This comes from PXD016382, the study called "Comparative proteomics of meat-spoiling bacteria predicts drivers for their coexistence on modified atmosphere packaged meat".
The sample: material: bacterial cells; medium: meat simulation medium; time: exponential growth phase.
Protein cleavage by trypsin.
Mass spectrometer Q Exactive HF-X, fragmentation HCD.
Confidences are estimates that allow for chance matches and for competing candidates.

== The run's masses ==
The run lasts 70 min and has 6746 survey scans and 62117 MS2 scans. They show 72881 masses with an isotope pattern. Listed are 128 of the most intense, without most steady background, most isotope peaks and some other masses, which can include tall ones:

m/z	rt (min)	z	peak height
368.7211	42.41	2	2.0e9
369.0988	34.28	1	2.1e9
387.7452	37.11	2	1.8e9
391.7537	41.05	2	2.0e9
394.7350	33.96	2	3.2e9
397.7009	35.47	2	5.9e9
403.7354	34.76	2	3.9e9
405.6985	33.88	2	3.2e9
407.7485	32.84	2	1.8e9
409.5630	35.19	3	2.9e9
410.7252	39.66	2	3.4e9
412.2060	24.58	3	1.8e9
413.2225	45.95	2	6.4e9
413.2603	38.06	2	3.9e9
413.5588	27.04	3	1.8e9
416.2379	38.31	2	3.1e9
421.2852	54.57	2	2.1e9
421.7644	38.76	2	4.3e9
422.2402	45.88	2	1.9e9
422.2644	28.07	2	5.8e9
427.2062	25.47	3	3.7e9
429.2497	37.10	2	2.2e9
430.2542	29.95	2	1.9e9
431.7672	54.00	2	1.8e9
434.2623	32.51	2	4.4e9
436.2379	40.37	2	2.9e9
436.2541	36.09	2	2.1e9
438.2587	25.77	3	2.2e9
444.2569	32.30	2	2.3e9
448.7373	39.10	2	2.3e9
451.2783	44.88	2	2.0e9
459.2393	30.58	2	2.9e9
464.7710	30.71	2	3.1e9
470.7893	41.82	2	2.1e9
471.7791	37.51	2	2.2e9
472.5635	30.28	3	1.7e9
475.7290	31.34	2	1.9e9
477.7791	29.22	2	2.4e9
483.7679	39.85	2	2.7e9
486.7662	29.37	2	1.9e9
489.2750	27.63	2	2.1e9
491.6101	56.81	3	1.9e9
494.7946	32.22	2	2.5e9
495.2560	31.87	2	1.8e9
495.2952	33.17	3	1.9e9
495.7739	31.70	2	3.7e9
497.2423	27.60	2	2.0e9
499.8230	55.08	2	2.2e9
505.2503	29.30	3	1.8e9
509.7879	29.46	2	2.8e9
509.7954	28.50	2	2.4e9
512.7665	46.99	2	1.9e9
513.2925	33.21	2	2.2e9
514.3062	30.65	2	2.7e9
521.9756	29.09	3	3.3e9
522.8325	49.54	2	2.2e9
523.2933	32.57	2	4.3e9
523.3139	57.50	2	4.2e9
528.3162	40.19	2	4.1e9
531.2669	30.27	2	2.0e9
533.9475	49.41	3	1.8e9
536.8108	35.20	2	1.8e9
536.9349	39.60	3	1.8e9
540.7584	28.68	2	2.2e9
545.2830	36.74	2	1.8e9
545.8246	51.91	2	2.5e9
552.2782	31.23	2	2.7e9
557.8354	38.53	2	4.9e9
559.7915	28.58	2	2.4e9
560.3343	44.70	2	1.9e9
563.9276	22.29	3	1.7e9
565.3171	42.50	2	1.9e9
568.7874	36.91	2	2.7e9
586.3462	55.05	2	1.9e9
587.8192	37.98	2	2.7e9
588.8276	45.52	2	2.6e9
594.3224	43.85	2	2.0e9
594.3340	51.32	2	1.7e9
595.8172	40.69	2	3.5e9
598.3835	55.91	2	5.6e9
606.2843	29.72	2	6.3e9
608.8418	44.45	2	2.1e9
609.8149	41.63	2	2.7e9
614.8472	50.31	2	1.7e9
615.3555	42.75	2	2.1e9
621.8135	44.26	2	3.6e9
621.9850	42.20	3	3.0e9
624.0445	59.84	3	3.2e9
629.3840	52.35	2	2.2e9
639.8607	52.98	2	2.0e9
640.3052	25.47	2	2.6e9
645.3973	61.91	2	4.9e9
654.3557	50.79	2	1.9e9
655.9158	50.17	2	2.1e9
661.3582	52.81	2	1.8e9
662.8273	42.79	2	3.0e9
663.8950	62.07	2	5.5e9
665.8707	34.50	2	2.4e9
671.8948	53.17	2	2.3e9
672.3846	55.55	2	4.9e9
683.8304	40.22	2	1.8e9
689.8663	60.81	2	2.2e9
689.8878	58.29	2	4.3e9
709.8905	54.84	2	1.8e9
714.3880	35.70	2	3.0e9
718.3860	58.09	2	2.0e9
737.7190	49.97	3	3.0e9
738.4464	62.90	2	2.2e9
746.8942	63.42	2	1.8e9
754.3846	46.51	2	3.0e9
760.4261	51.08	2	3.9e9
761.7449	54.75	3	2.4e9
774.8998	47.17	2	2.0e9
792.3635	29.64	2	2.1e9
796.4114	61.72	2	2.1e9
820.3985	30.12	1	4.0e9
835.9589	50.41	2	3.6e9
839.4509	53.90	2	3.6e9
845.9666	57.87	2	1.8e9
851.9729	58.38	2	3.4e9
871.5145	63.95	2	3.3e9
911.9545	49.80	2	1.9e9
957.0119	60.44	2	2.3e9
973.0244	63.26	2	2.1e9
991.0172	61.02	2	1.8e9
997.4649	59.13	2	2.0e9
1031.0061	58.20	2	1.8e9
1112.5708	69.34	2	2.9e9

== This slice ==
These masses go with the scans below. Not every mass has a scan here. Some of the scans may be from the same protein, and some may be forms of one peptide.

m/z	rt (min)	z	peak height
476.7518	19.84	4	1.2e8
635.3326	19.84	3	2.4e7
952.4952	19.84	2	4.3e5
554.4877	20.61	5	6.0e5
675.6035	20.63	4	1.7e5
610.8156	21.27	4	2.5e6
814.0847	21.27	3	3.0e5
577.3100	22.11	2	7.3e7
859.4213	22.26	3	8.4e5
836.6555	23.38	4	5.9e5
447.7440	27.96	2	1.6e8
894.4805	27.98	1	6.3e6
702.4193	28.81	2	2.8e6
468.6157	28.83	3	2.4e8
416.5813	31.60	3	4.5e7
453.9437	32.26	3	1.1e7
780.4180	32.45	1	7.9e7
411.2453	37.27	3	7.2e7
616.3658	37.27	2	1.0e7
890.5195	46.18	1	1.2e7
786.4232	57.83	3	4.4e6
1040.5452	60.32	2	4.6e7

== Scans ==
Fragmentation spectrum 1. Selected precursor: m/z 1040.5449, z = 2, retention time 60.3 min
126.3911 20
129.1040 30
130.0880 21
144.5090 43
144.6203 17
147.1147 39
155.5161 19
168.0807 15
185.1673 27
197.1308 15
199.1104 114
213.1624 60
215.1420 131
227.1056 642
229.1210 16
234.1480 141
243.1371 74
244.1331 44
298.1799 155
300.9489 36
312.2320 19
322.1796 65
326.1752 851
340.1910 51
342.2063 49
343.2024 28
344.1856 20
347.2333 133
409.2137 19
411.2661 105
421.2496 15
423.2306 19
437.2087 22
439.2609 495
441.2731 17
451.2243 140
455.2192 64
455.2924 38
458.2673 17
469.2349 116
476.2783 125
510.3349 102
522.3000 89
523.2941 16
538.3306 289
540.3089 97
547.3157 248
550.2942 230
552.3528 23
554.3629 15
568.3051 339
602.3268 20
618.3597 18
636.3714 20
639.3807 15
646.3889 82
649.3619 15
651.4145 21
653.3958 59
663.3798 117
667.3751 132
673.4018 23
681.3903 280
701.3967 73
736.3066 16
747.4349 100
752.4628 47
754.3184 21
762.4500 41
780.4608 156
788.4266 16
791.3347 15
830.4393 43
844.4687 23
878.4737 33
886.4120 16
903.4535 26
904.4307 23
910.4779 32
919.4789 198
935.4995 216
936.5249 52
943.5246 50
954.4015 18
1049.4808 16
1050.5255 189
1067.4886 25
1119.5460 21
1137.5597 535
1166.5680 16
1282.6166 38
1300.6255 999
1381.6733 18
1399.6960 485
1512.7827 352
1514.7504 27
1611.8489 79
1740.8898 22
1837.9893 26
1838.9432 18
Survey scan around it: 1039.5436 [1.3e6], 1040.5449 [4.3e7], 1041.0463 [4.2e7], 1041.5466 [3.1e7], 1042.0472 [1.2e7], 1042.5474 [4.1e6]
Ions assigned:
147.1147,y1 +K
234.1480,y2 +S
347.2333,y3 +L
476.2783,y4 +E
547.3157,y5 +A
646.3889,y6 +V
747.4349,y7 +T
878.4737,y8 +M
935.4995,y9 +G
1050.5255,y10 +D
1137.5597,y11 +S
1300.6255,y12 +Y
1399.6960,y13 +V
1512.7827,y14 +L
1611.8489,y15 +V
1740.8898,y16 +E
919.4789,y17(2+) +P
243.1371,b2 +EL
340.1910,b3 +P
469.2349,b4 +E
568.3051,b5 +V
681.3903,b6 +L
780.4608,b7 +V
943.5246,b8 +Y
129.1040,y1-18
130.0880,y1-17
458.2673,y4-18
1119.5460,y11-18
1282.6166,y12-18
1381.6733,y13-18
910.4779,y17-18(2+)
322.1796,b3-18
451.2243,b4-18
550.2942,b5-18
663.3798,b6-18
762.4500,b7-18
215.1420,a2
540.3089,a5
653.3958,a6
752.4628,a7
185.1673,int(VL-28)
199.1104,int(PE-28)
213.1624,int(VL)
227.1056,int(PE)
229.1210,int(EV)
312.2320,int(VLV)
326.1752,int(PEV)
342.2063,int(EVL)
439.2609,int(LPEV)
441.2731,int(EVLV)
538.3306,int(PEVLV)
701.3967,int(PEVLVY)
Best candidate: ELPEVLVYSDGMTVAELSK
Assignment confidence: 0.99
Alternative assignments: none in contention
From: Translation initiation factor IF-2 (infB, A0A5F0MBC6)

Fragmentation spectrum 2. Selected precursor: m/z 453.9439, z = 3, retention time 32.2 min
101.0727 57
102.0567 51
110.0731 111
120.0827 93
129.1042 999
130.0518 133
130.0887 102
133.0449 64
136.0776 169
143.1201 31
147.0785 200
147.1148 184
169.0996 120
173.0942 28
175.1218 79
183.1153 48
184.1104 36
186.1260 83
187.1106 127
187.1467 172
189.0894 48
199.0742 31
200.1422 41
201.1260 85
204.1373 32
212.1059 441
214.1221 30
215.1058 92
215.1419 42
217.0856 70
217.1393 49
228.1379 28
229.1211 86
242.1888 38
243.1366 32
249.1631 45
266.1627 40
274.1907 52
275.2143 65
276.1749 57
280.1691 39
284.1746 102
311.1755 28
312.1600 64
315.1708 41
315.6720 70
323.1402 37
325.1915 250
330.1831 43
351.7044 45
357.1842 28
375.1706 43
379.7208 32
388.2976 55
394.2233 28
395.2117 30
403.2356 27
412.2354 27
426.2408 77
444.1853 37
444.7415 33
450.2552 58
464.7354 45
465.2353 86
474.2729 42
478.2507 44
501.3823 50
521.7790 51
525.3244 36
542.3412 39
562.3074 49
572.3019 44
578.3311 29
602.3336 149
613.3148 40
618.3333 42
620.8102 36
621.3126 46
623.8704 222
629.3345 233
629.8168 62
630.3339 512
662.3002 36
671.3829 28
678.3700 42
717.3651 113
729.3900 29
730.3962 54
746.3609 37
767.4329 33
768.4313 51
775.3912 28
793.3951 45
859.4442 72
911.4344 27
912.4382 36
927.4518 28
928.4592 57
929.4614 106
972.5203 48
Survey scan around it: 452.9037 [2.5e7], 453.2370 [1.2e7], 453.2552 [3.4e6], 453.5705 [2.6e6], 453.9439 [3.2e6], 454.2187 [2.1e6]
Ions assigned:
147.1148,y1 +K
275.2143,y2 +K
388.2976,y3 +I
501.3823,y4 +I
542.3412,y9(2+)
623.8704,y10(2+) +Y
562.3074,b4
330.1831,b5(2+) +P
730.3962,b6 +A
859.4442,b7 +E
972.5203,b8 +I
129.1042,y1-18
130.0887,y1-17
478.2507,b8-17(2+)
249.1631,a2
102.0567,imm E
136.0776,imm Y
Best candidate: IYREPAEIIKK
Assignment confidence: 0.90
Alternative assignments: none in contention
From: Translation initiation factor IF-2 (infB, A0A5F0MBC6)

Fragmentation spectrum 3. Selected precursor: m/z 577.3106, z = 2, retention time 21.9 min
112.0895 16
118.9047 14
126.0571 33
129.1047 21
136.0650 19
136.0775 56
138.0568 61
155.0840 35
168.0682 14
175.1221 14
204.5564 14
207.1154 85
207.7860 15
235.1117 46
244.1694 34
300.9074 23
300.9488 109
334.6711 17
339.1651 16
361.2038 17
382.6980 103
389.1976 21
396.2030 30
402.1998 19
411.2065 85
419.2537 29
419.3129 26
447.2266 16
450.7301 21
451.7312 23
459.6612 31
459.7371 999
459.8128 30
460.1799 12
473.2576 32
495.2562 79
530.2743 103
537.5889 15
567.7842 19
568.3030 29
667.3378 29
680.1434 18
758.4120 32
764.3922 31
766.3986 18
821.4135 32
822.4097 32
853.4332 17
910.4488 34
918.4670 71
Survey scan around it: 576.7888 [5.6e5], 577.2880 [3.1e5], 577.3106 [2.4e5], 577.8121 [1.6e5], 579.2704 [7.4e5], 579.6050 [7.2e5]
Ions assigned:
244.1694,y2 +PK
758.4120,y8
396.2030,b3 +[-17.0265]-QQR
766.3986,b7
853.4332,b8 +S
910.4488,b9 +G
129.1047,y1-18
495.2562,b10-18(2+)
568.3030,prec-18(2+)
112.0895,imm R-17
Best candidate: [-17.0265]-QQRPATTSGPK
Assignment confidence: 0.50
Alternative assignments: none in contention
From: Translation initiation factor IF-2 (infB, A0A5F0MBC6), if the peptide is right

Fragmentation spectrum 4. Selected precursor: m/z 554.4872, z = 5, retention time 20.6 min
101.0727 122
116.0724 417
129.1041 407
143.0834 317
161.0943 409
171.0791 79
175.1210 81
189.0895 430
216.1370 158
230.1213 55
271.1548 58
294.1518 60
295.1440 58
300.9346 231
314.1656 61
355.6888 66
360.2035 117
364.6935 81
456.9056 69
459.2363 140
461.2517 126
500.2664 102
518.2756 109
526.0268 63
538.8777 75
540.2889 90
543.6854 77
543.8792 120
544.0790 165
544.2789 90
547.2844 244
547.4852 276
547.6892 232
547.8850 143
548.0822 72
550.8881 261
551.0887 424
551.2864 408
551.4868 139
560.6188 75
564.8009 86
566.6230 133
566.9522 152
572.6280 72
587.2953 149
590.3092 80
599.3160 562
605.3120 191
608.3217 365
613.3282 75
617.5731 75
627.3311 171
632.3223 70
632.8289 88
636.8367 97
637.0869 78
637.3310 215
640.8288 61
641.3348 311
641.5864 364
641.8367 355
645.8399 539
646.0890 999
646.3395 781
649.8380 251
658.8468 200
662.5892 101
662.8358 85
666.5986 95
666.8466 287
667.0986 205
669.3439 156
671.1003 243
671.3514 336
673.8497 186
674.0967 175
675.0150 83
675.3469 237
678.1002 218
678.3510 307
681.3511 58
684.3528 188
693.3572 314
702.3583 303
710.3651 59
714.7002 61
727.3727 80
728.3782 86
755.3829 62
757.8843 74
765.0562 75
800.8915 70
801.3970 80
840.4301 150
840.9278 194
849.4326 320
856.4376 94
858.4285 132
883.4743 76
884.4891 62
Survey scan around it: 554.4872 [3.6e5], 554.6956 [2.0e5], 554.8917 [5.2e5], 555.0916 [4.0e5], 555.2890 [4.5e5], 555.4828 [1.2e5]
Ions assigned: none
Best candidate: unassigned

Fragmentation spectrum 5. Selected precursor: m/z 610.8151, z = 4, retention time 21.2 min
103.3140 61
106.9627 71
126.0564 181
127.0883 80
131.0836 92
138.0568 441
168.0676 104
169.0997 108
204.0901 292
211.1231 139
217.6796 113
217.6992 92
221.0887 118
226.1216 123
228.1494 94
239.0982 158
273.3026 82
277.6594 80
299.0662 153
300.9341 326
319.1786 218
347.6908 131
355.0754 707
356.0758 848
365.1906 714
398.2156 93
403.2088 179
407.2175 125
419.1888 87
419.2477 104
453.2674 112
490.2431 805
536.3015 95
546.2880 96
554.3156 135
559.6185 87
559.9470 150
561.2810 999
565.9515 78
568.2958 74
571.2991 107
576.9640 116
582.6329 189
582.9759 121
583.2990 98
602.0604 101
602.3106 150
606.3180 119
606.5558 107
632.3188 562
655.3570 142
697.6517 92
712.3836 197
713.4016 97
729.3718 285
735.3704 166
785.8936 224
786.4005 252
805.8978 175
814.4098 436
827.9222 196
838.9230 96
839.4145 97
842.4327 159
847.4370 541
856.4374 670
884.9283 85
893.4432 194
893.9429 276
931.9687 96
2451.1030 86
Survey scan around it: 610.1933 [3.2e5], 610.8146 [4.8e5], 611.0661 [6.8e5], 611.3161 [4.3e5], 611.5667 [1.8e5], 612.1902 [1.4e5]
Ions assigned:
403.2088,y3 +NNR
490.2431,y4 +S
561.2810,y5 +A
632.3188,y6 +A
729.3718,y7 +P
365.1906,y7(2+)
786.4005,y8 +G
735.3704,y14(2+)
785.8936,y15(2+) +T
814.4098,y16(2+) +G
576.9640,y17(3+) +T
893.4432,y18(2+) +G
228.1494,b2 +AR
453.2674,b4 +PQ
554.3156,b5 +T
277.6594,b5(2+)
655.3570,b6 +T
712.3836,b7 +G
407.2175,b8(2+) +T
827.9222,b16(2+)
856.4374,b17(2+) +G
571.2991,b17(3+)
805.8978,y16-17(2+)
884.9283,y18-17(2+)
211.1231,b2-17
536.3015,b5-18
319.1786,b6-18(2+)
347.6908,b7-18(2+)
398.2156,b8-18(2+)
606.3180,b12-17(2+)
847.4370,b17-18(2+)
931.9687,b19-17(2+)
606.5558,prec-17(4+)
169.0997,int(PA)
226.1216,int(PQ)
893.9429,y18(2+) M+1
Best candidate: ARPQTTGTGTTRPQSNGPAASNNR
Assignment confidence: 0.99
Alternative assignments: none in contention
From: Translation initiation factor IF-2 (infB, A0A5F0MBC6)

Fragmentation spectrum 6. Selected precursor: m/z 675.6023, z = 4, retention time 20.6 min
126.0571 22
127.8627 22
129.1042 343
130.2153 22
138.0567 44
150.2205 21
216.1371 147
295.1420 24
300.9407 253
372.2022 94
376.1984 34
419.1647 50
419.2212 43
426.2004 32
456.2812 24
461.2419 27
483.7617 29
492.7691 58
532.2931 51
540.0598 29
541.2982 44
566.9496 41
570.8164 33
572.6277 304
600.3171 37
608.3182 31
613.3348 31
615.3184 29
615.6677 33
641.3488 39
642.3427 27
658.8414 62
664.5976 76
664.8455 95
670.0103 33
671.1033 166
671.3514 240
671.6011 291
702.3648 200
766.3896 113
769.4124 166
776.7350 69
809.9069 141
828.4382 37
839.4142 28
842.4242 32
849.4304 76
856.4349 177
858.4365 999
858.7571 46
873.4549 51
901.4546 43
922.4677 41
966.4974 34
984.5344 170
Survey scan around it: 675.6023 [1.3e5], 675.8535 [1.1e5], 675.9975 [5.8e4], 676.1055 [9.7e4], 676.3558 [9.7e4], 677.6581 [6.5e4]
Ions assigned:
461.2419,y4
901.4546,y9
608.3182,y12(2+) +SAR
658.8414,y13(2+) +T
702.3648,y14(2+) +S
766.3896,y15(2+) +Q
809.9069,y16(2+) +S
858.4365,y17(2+) +P
572.6277,y17(3+)
922.4677,y18(2+) +K
615.3184,y18(3+)
776.7350,y23(3+)
372.2022,b3 +TNR
641.3488,b6 +PAT
769.4124,b7 +Q
856.4349,b8 +S
984.5344,b9 +K
492.7691,b9(2+)
541.2982,b10(2+) +P
600.3171,b17(3+)
842.4242,b25(3+)
849.4304,y17-18(2+)
376.1984,b7-18(2+)
839.4142,b8-17
483.7617,b9-18(2+)
532.2931,b10-18(2+)
828.4382,a8
671.1033,prec-18(4+)
671.3514,prec-17(4+)
216.1371,int(SK)
613.3348,int(PATQSK)
671.6011,prec-17(4+) M+1
Best candidate: TNRPATQSKPSQSTSARPAQSGTANR
Assignment confidence: 0.90
Alternative assignments: none in contention
From: Translation initiation factor IF-2 (infB, A0A5F0MBC6)

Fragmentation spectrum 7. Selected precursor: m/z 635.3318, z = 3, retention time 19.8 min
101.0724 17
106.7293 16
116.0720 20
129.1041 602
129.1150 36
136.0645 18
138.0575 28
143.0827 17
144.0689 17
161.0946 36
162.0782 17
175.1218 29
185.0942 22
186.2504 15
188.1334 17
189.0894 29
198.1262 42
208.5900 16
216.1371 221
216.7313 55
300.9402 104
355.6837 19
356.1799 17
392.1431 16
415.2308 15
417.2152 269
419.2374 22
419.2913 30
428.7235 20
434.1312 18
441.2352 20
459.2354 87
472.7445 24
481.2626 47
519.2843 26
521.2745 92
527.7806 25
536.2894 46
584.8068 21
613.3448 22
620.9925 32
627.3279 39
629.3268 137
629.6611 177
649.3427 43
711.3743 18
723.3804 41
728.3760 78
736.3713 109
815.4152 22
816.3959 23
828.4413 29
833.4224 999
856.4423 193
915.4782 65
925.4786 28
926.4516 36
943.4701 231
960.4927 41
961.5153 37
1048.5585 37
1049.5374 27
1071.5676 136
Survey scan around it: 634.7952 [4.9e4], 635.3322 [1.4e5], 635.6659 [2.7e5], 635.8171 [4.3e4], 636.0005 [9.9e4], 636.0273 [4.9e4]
Ions assigned:
175.1218,y1 +R
521.2745,y5
649.3427,y6 +Q
736.3713,y7 +S
833.4224,y8 +P
417.2152,y8(2+)
961.5153,y9 +K
481.2626,y9(2+)
1048.5585,y10 +S
723.3804,y14(2+)
189.0894,b2 +ST
459.2354,b4 +NR
627.3279,b6 +PA
728.3760,b7 +T
856.4423,b8 +Q
428.7235,b8(2+)
943.4701,b9 +S
1071.5676,b10 +K
536.2894,b10(2+)
584.8068,b11(2+) +P
815.4152,y8-18
816.3959,y8-17
472.7445,y9-17(2+)
355.6837,b7-18(2+)
356.1799,b7-17(2+)
926.4516,b9-17
527.7806,b10-17(2+)
161.0946,a2
828.4413,a8
915.4782,a9
629.3268,prec-18(3+)
629.6611,prec-17(3+)
185.0942,int(PS)
198.1262,int(SK-18)
216.1371,int(SK)
101.0724,imm Q
129.1150,imm R
Best candidate: STNRPATQSKPSQSTSAR
Assignment confidence: 0.99
Alternative assignments: none in contention
From: Translation initiation factor IF-2 (infB, A0A5F0MBC6)

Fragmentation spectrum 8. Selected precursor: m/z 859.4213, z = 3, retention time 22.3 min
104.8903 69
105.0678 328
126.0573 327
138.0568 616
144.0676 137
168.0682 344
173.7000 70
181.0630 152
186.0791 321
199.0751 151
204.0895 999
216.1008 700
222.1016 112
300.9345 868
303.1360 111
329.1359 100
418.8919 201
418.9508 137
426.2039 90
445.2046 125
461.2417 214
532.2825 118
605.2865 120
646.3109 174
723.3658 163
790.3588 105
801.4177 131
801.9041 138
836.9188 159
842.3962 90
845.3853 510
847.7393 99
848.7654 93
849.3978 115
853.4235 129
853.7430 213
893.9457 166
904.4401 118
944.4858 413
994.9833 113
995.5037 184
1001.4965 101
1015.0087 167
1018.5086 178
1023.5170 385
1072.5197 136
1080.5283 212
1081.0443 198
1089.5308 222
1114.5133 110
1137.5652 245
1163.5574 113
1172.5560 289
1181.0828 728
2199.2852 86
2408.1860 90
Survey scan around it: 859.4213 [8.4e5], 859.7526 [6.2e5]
Ions assigned:
445.2046,y4
1018.5086,y10
723.3658,y14(2+)
801.4177,y15(2+) +R
836.9188,y16(2+) +A
893.9457,y17(2+) +N
944.4858,y18(2+) +T
994.9833,y19(2+) +T
1023.5170,y20(2+) +G
1080.5283,y21(2+) +N
1137.5652,y22(2+) +N
1181.0828,y23(2+) +S
216.1008,b2 +SQ
303.1360,b3 +S
790.3588,b8
1001.4965,y10-17
1015.0087,y20-17(2+)
1172.5560,y23-17(2+)
199.0751,b2-17
1114.5133,b11-17
853.4235,prec-18(3+)
853.7430,prec-17(3+)
Best candidate: SQSNNGTTNARPQTTGTGTTRPQSN
Assignment confidence: 0.99
Alternative assignments: none in contention
From: Translation initiation factor IF-2 (infB, A0A5F0MBC6)

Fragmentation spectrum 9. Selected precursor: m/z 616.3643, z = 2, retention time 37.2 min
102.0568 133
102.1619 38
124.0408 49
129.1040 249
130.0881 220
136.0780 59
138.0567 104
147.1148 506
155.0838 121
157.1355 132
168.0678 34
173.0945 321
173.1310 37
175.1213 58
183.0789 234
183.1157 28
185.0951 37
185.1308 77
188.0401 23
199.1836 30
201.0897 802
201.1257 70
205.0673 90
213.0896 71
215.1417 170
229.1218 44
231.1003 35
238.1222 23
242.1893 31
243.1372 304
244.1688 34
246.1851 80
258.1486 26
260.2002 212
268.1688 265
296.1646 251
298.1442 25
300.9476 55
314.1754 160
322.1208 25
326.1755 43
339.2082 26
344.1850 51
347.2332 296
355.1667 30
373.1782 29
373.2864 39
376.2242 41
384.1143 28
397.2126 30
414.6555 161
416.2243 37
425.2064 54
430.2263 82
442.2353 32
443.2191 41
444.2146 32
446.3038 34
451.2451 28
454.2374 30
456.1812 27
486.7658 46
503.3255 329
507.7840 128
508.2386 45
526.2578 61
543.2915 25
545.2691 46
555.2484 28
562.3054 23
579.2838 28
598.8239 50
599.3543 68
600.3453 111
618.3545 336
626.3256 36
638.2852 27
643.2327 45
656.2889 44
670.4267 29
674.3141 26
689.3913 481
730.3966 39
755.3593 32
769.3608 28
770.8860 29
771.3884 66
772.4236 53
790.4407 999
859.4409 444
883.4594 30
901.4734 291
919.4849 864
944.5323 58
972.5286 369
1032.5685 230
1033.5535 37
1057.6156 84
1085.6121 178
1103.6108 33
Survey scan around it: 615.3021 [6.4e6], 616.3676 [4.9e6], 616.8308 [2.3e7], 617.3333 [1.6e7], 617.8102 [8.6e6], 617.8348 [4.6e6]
Relative to scan 2, the neutral mass is about 128.10 Da lighter. Recurring here: scan 2's b4, b6, b7, b8 and y1. Moved by the same mass: that scan's y3 to 260.2002 (y2 here), y4 to 373.2864 (y3 here).
Ions assigned:
147.1148,y1 +K
260.2002,y2 +I
373.2864,y3 +I
670.4267,y6 +PAE
562.3054,b4
730.3966,b6 +PA
859.4409,b7 +E
430.2263,b7(2+)
972.5286,b8 +I
486.7658,b8(2+)
1085.6121,b9 +I
129.1040,y1-18
130.0881,y1-17
242.1893,y2-18
944.5323,a8
1057.6156,a9
102.0568,imm E
136.0780,imm Y
Best candidate: IYREPAEIIK
Assignment confidence: 0.98
Alternative assignments: none in contention
From: Translation initiation factor IF-2 (infB, A0A5F0MBC6)
Probable second peptide in the scan: EAIETADGVTVK, charge 2, m/z 616.83; its peaks: b2 201.0897, y2 246.1851, b3 314.1754, y3 347.2332, b4 443.2191, y4 446.3038, y5 503.3255, y6 618.3545, y7 689.3913, y8 790.4407, y9 919.4849, y10 1032.5685, y11 1103.6108

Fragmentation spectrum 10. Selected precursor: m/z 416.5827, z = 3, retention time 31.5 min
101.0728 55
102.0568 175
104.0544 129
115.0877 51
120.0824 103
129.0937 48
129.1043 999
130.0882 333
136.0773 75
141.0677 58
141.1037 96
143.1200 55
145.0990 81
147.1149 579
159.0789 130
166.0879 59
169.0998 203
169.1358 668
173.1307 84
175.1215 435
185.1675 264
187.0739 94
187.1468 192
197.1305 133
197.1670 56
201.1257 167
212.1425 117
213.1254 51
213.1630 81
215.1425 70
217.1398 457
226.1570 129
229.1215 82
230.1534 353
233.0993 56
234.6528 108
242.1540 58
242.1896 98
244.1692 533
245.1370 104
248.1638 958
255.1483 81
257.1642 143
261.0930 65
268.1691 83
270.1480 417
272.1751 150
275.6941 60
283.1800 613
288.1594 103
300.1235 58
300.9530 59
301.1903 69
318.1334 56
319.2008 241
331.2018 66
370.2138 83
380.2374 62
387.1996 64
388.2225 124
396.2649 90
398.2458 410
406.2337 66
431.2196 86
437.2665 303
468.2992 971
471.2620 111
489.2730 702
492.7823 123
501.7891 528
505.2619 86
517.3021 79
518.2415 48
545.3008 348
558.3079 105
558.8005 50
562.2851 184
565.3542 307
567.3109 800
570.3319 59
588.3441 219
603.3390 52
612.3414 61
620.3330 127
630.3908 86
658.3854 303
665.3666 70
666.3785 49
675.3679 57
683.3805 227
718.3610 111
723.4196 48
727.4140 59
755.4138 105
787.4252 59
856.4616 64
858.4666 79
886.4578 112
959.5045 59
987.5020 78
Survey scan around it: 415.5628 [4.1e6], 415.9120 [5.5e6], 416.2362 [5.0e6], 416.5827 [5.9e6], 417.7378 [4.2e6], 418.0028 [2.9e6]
Ions assigned:
175.1215,y1 +R
272.1751,y2 +P
468.2992,y4 +PV
234.6528,y4(2+)
565.3542,y5 +P
283.1800,y5(2+)
187.0739,b2 +GE
612.3414,b6
683.3805,b7 +A
255.1483,y2-17
665.3666,b7-18
159.0789,a2
102.0568,imm E
Best candidate: GETKPVAPPVPR
Assignment confidence: 0.98
Alternative assignments: none in contention
From: Translation initiation factor IF-2 (infB, A0A5F0MBC6)

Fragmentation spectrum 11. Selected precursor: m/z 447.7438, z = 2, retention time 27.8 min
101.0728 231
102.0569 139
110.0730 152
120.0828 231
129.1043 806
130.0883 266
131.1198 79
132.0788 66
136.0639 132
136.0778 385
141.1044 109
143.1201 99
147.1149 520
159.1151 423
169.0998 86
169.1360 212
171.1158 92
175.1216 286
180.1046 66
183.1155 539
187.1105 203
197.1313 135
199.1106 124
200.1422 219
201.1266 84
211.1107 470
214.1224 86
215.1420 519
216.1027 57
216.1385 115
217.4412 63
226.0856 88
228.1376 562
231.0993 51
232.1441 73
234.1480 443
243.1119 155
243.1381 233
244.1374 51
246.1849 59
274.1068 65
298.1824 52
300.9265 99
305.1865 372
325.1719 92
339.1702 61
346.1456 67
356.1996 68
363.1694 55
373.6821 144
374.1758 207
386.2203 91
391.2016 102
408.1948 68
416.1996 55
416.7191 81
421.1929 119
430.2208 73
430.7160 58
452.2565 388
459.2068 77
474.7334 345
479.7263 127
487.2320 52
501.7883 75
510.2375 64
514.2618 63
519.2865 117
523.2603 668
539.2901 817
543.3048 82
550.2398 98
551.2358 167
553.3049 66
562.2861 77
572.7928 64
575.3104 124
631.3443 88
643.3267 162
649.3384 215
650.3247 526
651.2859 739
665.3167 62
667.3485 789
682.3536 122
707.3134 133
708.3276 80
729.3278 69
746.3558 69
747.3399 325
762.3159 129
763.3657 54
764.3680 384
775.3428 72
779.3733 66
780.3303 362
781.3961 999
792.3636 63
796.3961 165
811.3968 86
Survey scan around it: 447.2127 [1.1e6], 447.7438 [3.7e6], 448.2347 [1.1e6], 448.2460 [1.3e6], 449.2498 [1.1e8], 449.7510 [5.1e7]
Ions assigned:
147.1149,y1 +K
234.1480,y2 +S
305.1865,y3 +A
452.2565,y4 +F
539.2901,y5 +S
667.3485,y6 +Q
781.3961,y7 +N
391.2016,y7(2+)
228.1376,b2 +LN
356.1996,b3 +Q
129.1043,y1-18
130.0883,y1-17
216.1385,y2-18
649.3384,y6-18
650.3247,y6-17
325.1719,y6-18(2+)
764.3680,y7-17
211.1107,b2-17
339.1702,b3-17
643.3267,b6-18
200.1422,a2
363.1694,int(QSF)
101.0728,imm Q
120.0828,imm F
Best candidate: LNQSFASK
Assignment confidence: 0.99
Alternative assignments: none in contention
From: Translation initiation factor IF-2 (infB, A0A5F0MBC6)

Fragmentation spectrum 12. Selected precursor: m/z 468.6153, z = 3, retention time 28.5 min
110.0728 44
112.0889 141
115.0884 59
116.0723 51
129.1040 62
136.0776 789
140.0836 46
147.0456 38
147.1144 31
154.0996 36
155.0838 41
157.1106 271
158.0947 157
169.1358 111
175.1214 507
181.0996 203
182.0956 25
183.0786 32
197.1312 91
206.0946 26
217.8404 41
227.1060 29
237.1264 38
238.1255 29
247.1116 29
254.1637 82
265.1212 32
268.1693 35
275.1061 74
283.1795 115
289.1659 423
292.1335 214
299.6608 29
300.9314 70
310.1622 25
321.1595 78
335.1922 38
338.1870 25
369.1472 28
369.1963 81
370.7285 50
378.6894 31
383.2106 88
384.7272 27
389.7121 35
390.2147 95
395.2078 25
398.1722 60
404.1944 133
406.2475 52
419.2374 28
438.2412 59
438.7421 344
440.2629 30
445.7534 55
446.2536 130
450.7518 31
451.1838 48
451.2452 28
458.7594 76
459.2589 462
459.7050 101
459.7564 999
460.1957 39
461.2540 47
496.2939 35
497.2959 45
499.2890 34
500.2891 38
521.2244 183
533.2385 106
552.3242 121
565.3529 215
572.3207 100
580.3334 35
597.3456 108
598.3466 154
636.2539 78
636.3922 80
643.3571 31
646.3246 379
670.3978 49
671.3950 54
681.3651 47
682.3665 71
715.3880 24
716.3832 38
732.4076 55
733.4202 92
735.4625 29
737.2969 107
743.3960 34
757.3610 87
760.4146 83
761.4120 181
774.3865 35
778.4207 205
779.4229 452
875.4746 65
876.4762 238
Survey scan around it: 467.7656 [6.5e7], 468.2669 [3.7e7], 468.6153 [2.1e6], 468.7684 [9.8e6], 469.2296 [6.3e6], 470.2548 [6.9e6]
Relative to scan 10, the neutral mass is about 156.10 Da heavier. Shared peaks include scan 10's y1, y5 and y5(2+).
Ions assigned:
175.1214,y1 +R
565.3529,y5
283.1795,y5(2+)
636.3922,y6 +A
735.4625,y7 +V
572.3207,b5
335.1922,b6(2+) +P
384.7272,b7(2+) +V
157.1106,y1-18
158.0947,y1-17
268.1693,int(PVA)
112.0889,imm R-17
Best candidate: RGETKPVAPPVPR
Assignment confidence: 0.90
Alternative assignments: none in contention
From: Translation initiation factor IF-2 (infB, A0A5F0MBC6)
Probable second peptide in the scan: RPELTYR, charge 2, m/z 467.76; its peaks: b2 254.1637, y2 338.1870, b3 383.2106, b4 496.2939, y4 552.3242, b5 597.3456, y5 681.3651, b6 760.4146, y6 778.4207

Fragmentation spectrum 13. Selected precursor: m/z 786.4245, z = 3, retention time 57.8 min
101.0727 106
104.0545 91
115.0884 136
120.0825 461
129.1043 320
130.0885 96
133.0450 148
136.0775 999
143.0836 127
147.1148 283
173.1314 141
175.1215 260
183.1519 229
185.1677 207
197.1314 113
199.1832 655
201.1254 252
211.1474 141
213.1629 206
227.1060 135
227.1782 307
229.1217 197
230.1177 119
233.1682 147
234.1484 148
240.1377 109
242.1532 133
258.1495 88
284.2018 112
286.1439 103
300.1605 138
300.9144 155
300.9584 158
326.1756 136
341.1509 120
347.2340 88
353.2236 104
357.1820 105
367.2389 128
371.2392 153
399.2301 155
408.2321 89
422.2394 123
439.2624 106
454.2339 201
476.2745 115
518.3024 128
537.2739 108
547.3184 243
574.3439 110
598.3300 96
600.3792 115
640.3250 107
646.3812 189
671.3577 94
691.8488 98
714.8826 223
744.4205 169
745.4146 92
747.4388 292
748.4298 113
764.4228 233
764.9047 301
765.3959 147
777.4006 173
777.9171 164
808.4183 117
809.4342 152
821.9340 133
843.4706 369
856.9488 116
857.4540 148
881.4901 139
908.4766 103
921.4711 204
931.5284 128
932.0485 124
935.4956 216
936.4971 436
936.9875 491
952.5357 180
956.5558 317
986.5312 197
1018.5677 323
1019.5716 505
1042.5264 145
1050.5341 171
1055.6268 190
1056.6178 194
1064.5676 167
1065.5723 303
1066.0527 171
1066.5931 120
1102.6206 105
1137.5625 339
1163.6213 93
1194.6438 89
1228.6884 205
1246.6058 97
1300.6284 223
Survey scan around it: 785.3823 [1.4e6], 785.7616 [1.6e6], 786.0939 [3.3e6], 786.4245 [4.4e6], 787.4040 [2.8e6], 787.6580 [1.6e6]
Ions assigned:
147.1148,y1 +K
234.1484,y2 +S
347.2340,y3 +L
476.2745,y4 +E
547.3184,y5 +A
646.3812,y6 +V
747.4388,y7 +T
935.4956,y9 +GM
1050.5341,y10 +D
1137.5625,y11 +S
1300.6284,y12 +Y
518.3024,b4
843.4706,b7 +PEV
422.2394,b7(2+)
956.5558,b8 +L
1055.6268,b9 +V
129.1043,y1-18
130.0885,y1-17
598.3300,b5-17
300.1605,int(VAE)
326.1756,int(PEV)
439.2624,int(LPEV)
104.0545,imm M
120.0825,imm F
136.0775,imm Y
936.4971,y9 M+1
Best candidate: FKELPEVLVYSDGMTVAELSK via the M+2 peak
Assignment confidence: 0.99
Alternative assignments: none in contention
From: Translation initiation factor IF-2 (infB, A0A5F0MBC6)

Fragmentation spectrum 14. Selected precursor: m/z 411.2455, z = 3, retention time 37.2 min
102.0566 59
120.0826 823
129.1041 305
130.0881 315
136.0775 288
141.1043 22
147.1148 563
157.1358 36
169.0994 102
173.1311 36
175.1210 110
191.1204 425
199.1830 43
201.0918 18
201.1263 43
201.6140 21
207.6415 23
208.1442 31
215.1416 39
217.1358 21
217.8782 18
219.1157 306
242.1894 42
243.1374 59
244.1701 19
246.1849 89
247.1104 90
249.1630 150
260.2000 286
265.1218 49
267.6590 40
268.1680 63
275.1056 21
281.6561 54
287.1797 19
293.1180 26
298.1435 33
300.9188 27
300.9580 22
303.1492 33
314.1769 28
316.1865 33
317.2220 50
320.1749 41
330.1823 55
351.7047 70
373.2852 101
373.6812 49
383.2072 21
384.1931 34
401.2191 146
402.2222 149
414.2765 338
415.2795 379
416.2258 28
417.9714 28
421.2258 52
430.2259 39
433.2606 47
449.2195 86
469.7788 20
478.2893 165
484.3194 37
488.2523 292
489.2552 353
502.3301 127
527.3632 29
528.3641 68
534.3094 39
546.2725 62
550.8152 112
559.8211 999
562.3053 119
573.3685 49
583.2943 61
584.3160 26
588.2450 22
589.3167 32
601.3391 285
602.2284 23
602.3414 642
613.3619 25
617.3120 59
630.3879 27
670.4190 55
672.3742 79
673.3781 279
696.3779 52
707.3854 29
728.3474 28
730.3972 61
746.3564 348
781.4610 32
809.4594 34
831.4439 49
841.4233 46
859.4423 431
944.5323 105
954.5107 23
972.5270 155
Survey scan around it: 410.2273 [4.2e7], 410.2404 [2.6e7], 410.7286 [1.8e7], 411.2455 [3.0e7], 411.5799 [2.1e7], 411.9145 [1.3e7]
Same neutral mass as scan 9, in a different charge state and at about the same time. Recurring here: scan 9's b6, b7, b7(2+), b8, y1, y2, y3 and y6.
Ions assigned:
147.1148,y1 +K
260.2000,y2 +I
373.2852,y3 +I
502.3301,y4 +E
573.3685,y5 +A
670.4190,y6 +P
478.2893,y8(2+) +RE
559.8211,y9(2+) +Y
433.2606,b3 +IYR
217.1358,b3(2+)
562.3053,b4 +E
281.6561,b4(2+)
330.1823,b5(2+) +P
730.3972,b6 +A
859.4423,b7 +E
430.2259,b7(2+)
972.5270,b8 +I
129.1041,y1-18
130.0881,y1-17
242.1894,y2-18
484.3194,y4-18
781.4610,y7-18
469.7788,y8-17(2+)
550.8152,y9-18(2+)
841.4233,b7-18
954.5107,b8-18
534.3094,b9-18(2+)
249.1630,a2
831.4439,a7
944.5323,a8
298.1435,int(EPA)
314.1769,int(AEI)
383.2072,int(REP)
449.2195,int(YRE)
546.2725,int(YREP)
102.0566,imm E
136.0775,imm Y
Best candidate: IYREPAEIIK
Assignment confidence: 0.99
Alternative assignments: none in contention
From: Translation initiation factor IF-2 (infB, A0A5F0MBC6)
Probable second peptide in the scan: FAISPER, charge 2, m/z 410.23; its peaks: y1 175.1210, b2 219.1157, y3 401.2191, y4 488.2523, y5 601.3391, y6 672.3742

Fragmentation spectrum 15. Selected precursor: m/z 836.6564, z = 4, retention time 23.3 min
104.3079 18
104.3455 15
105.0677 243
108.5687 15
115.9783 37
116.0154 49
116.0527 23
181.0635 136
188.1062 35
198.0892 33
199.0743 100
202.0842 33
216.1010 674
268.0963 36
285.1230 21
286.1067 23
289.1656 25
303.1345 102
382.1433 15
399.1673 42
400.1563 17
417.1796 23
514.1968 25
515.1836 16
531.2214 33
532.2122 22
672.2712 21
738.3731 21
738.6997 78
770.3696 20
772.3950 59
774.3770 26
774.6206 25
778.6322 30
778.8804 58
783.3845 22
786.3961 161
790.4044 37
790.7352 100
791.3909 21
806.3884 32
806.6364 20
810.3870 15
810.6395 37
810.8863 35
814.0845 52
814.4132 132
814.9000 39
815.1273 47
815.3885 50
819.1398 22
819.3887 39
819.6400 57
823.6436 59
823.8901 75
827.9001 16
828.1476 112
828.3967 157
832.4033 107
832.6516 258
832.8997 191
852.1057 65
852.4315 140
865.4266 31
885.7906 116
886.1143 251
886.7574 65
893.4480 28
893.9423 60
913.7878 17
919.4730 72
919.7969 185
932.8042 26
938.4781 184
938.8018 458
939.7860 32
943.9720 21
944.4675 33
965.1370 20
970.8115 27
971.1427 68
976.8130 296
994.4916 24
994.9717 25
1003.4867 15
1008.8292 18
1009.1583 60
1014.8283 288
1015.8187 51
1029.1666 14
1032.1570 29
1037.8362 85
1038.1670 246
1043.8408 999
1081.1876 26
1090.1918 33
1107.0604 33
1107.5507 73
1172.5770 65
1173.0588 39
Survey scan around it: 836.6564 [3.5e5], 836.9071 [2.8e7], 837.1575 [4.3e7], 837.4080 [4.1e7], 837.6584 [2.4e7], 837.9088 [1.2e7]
Relative to scan 8, this peptide measures about 767.35 Da heavier. The peaks in common include scan 8's b2 and b3. Moved by the same mass, divided by the ion's charge: scan 8's y14(2+) to 1107.0604 (y22(2+) here).
Ions assigned:
289.1656,y2 +NR
786.3961,y8
814.4132,y16(2+)
893.4480,y18(2+) +GT
943.9720,y19(2+) +T
994.4916,y20(2+) +T
1107.0604,y22(2+) +PQ
738.3731,y22(3+)
790.4044,y23(3+) +R
814.0845,y24(3+) +A
852.1057,y25(3+) +N
885.7906,y26(3+) +T
919.4730,y27(3+) +T
938.4781,y28(3+) +G
814.9000,y32(4+)
216.1010,b2 +SQ
303.1345,b3 +S
417.1796,b4 +N
531.2214,b5 +N
198.0892,b2-18
199.0743,b2-17
285.1230,b3-18
286.1067,b3-17
399.1673,b4-18
400.1563,b4-17
514.1968,b5-17
672.2712,b7-17
188.1062,a2
832.4033,prec-17(4+)
790.7352,y23(3+) M+1
832.6516,prec-17(4+) M+1
832.8997,prec-17(4+) M+2
893.9423,y18(2+) M+1
944.4675,y19(2+) M+1
Best candidate: SQSNNGTTNARPQTTGTGTTRPQSNGPAASNNR
Assignment confidence: 0.90
Alternative assignments: none in contention
From: Translation initiation factor IF-2 (infB, A0A5F0MBC6)

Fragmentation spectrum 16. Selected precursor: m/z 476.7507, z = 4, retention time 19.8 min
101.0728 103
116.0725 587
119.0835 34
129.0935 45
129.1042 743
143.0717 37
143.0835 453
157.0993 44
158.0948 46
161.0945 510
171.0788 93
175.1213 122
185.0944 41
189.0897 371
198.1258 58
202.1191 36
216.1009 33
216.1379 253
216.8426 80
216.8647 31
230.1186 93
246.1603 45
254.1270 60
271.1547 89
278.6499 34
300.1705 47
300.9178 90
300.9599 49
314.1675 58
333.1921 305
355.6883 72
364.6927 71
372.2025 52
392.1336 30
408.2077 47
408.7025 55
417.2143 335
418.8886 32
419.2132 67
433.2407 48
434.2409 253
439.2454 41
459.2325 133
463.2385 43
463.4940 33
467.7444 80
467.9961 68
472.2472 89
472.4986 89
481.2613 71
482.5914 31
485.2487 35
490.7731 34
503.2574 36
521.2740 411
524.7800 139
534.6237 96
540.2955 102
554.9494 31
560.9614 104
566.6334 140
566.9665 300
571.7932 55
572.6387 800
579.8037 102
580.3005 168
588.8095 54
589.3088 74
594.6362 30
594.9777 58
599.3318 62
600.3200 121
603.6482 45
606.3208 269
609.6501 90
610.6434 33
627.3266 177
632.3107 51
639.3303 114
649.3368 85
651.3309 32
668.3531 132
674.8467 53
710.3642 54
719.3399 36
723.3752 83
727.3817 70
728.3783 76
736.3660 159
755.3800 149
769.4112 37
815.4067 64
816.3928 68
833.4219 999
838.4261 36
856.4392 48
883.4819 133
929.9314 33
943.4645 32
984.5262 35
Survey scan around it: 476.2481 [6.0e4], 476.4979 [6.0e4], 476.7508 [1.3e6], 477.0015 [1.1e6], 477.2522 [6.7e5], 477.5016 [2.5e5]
Same neutral mass as scan 7, in a different charge state and at about the same time. Recurring here: scan 7's y1, y5, y6, y7, y8, y8(2+), y9(2+) and y14(2+).
Ions assigned:
175.1213,y1 +R
246.1603,y2 +A
333.1921,y3 +S
434.2409,y4 +T
521.2740,y5 +S
649.3368,y6 +Q
736.3660,y7 +S
833.4219,y8 +P
417.2143,y8(2+)
481.2613,y9(2+) +K
524.7800,y10(2+) +S
588.8095,y11(2+) +Q
639.3303,y12(2+) +T
674.8467,y13(2+) +A
723.3752,y14(2+) +P
482.5914,y14(3+)
534.6237,y15(3+) +R
572.6387,y16(3+) +N
606.3208,y17(3+) +T
189.0897,b2 +ST
459.2325,b4 +NR
230.1186,b4(2+)
278.6499,b5(2+) +P
627.3266,b6 +A
314.1675,b6(2+)
728.3783,b7 +T
364.6927,b7(2+)
856.4392,b8 +Q
943.4645,b9 +S
158.0948,y1-17
503.2574,y5-18
632.3107,y6-17
719.3399,y7-17
815.4067,y8-18
816.3928,y8-17
408.2077,y8-18(2+)
408.7025,y8-17(2+)
579.8037,y11-18(2+)
580.3005,y11-17(2+)
171.0788,b2-18
710.3642,b7-18
355.6883,b7-18(2+)
838.4261,b8-18
463.2385,b9-18(2+)
161.0945,a2
599.3318,a6
472.2472,prec-18(4+)
472.4986,prec-17(4+)
157.0993,int(PS-28)
185.0944,int(PS)
198.1258,int(SK-18)
216.1009,int(TN)
216.1379,int(SK)
271.1547,int(NR)
372.2025,int(TNR)
439.2454,int(NRPA)
101.0728,imm Q
589.3088,y11(2+) M+1
Best candidate: STNRPATQSKPSQSTSAR
Assignment confidence: 0.99
Alternative assignments: none in contention
From: Translation initiation factor IF-2 (infB, A0A5F0MBC6)

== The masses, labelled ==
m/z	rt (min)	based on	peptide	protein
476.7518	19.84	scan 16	STNRPATQSKPSQSTSAR	infB
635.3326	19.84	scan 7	STNRPATQSKPSQSTSAR	infB
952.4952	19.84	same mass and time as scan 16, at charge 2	STNRPATQSKPSQSTSAR	infB
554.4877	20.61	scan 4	unknown	-
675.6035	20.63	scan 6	TNRPATQSKPSQSTSARPAQSGTANR	infB
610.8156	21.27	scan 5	ARPQTTGTGTTRPQSNGPAASNNR	infB
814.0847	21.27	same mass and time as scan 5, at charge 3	ARPQTTGTGTTRPQSNGPAASNNR	infB
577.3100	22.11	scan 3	[-17.0265]-QQRPATTSGPK (only a guess)	infB, if the peptide is right
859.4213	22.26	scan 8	SQSNNGTTNARPQTTGTGTTRPQSN	infB
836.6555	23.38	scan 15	SQSNNGTTNARPQTTGTGTTRPQSNGPAASNNR	infB
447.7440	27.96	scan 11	LNQSFASK	infB
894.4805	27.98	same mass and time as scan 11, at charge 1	LNQSFASK	infB
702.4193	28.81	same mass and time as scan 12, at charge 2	RGETKPVAPPVPR	infB
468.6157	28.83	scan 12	RGETKPVAPPVPR	infB
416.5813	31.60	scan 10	GETKPVAPPVPR	infB
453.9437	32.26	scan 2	IYREPAEIIKK	infB
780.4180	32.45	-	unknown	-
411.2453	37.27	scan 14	IYREPAEIIK	infB
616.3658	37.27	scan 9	IYREPAEIIK	infB
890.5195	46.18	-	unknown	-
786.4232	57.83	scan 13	FKELPEVLVYSDGMTVAELSK via the M+2 peak	infB
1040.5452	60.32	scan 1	ELPEVLVYSDGMTVAELSK	infB

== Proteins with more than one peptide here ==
- Scans 1, 2, 5, 6, 7, 8, 9, 10, 11, 12, 13, 14, 15 and 16: 12 peptides of Translation initiation factor IF-2 (infB, A0A5F0MBC6). These scans cover residues 46-53, 110-169, 203-215, 217-237 and 239-249 of its 804 residues. Scan 3 may belong here too.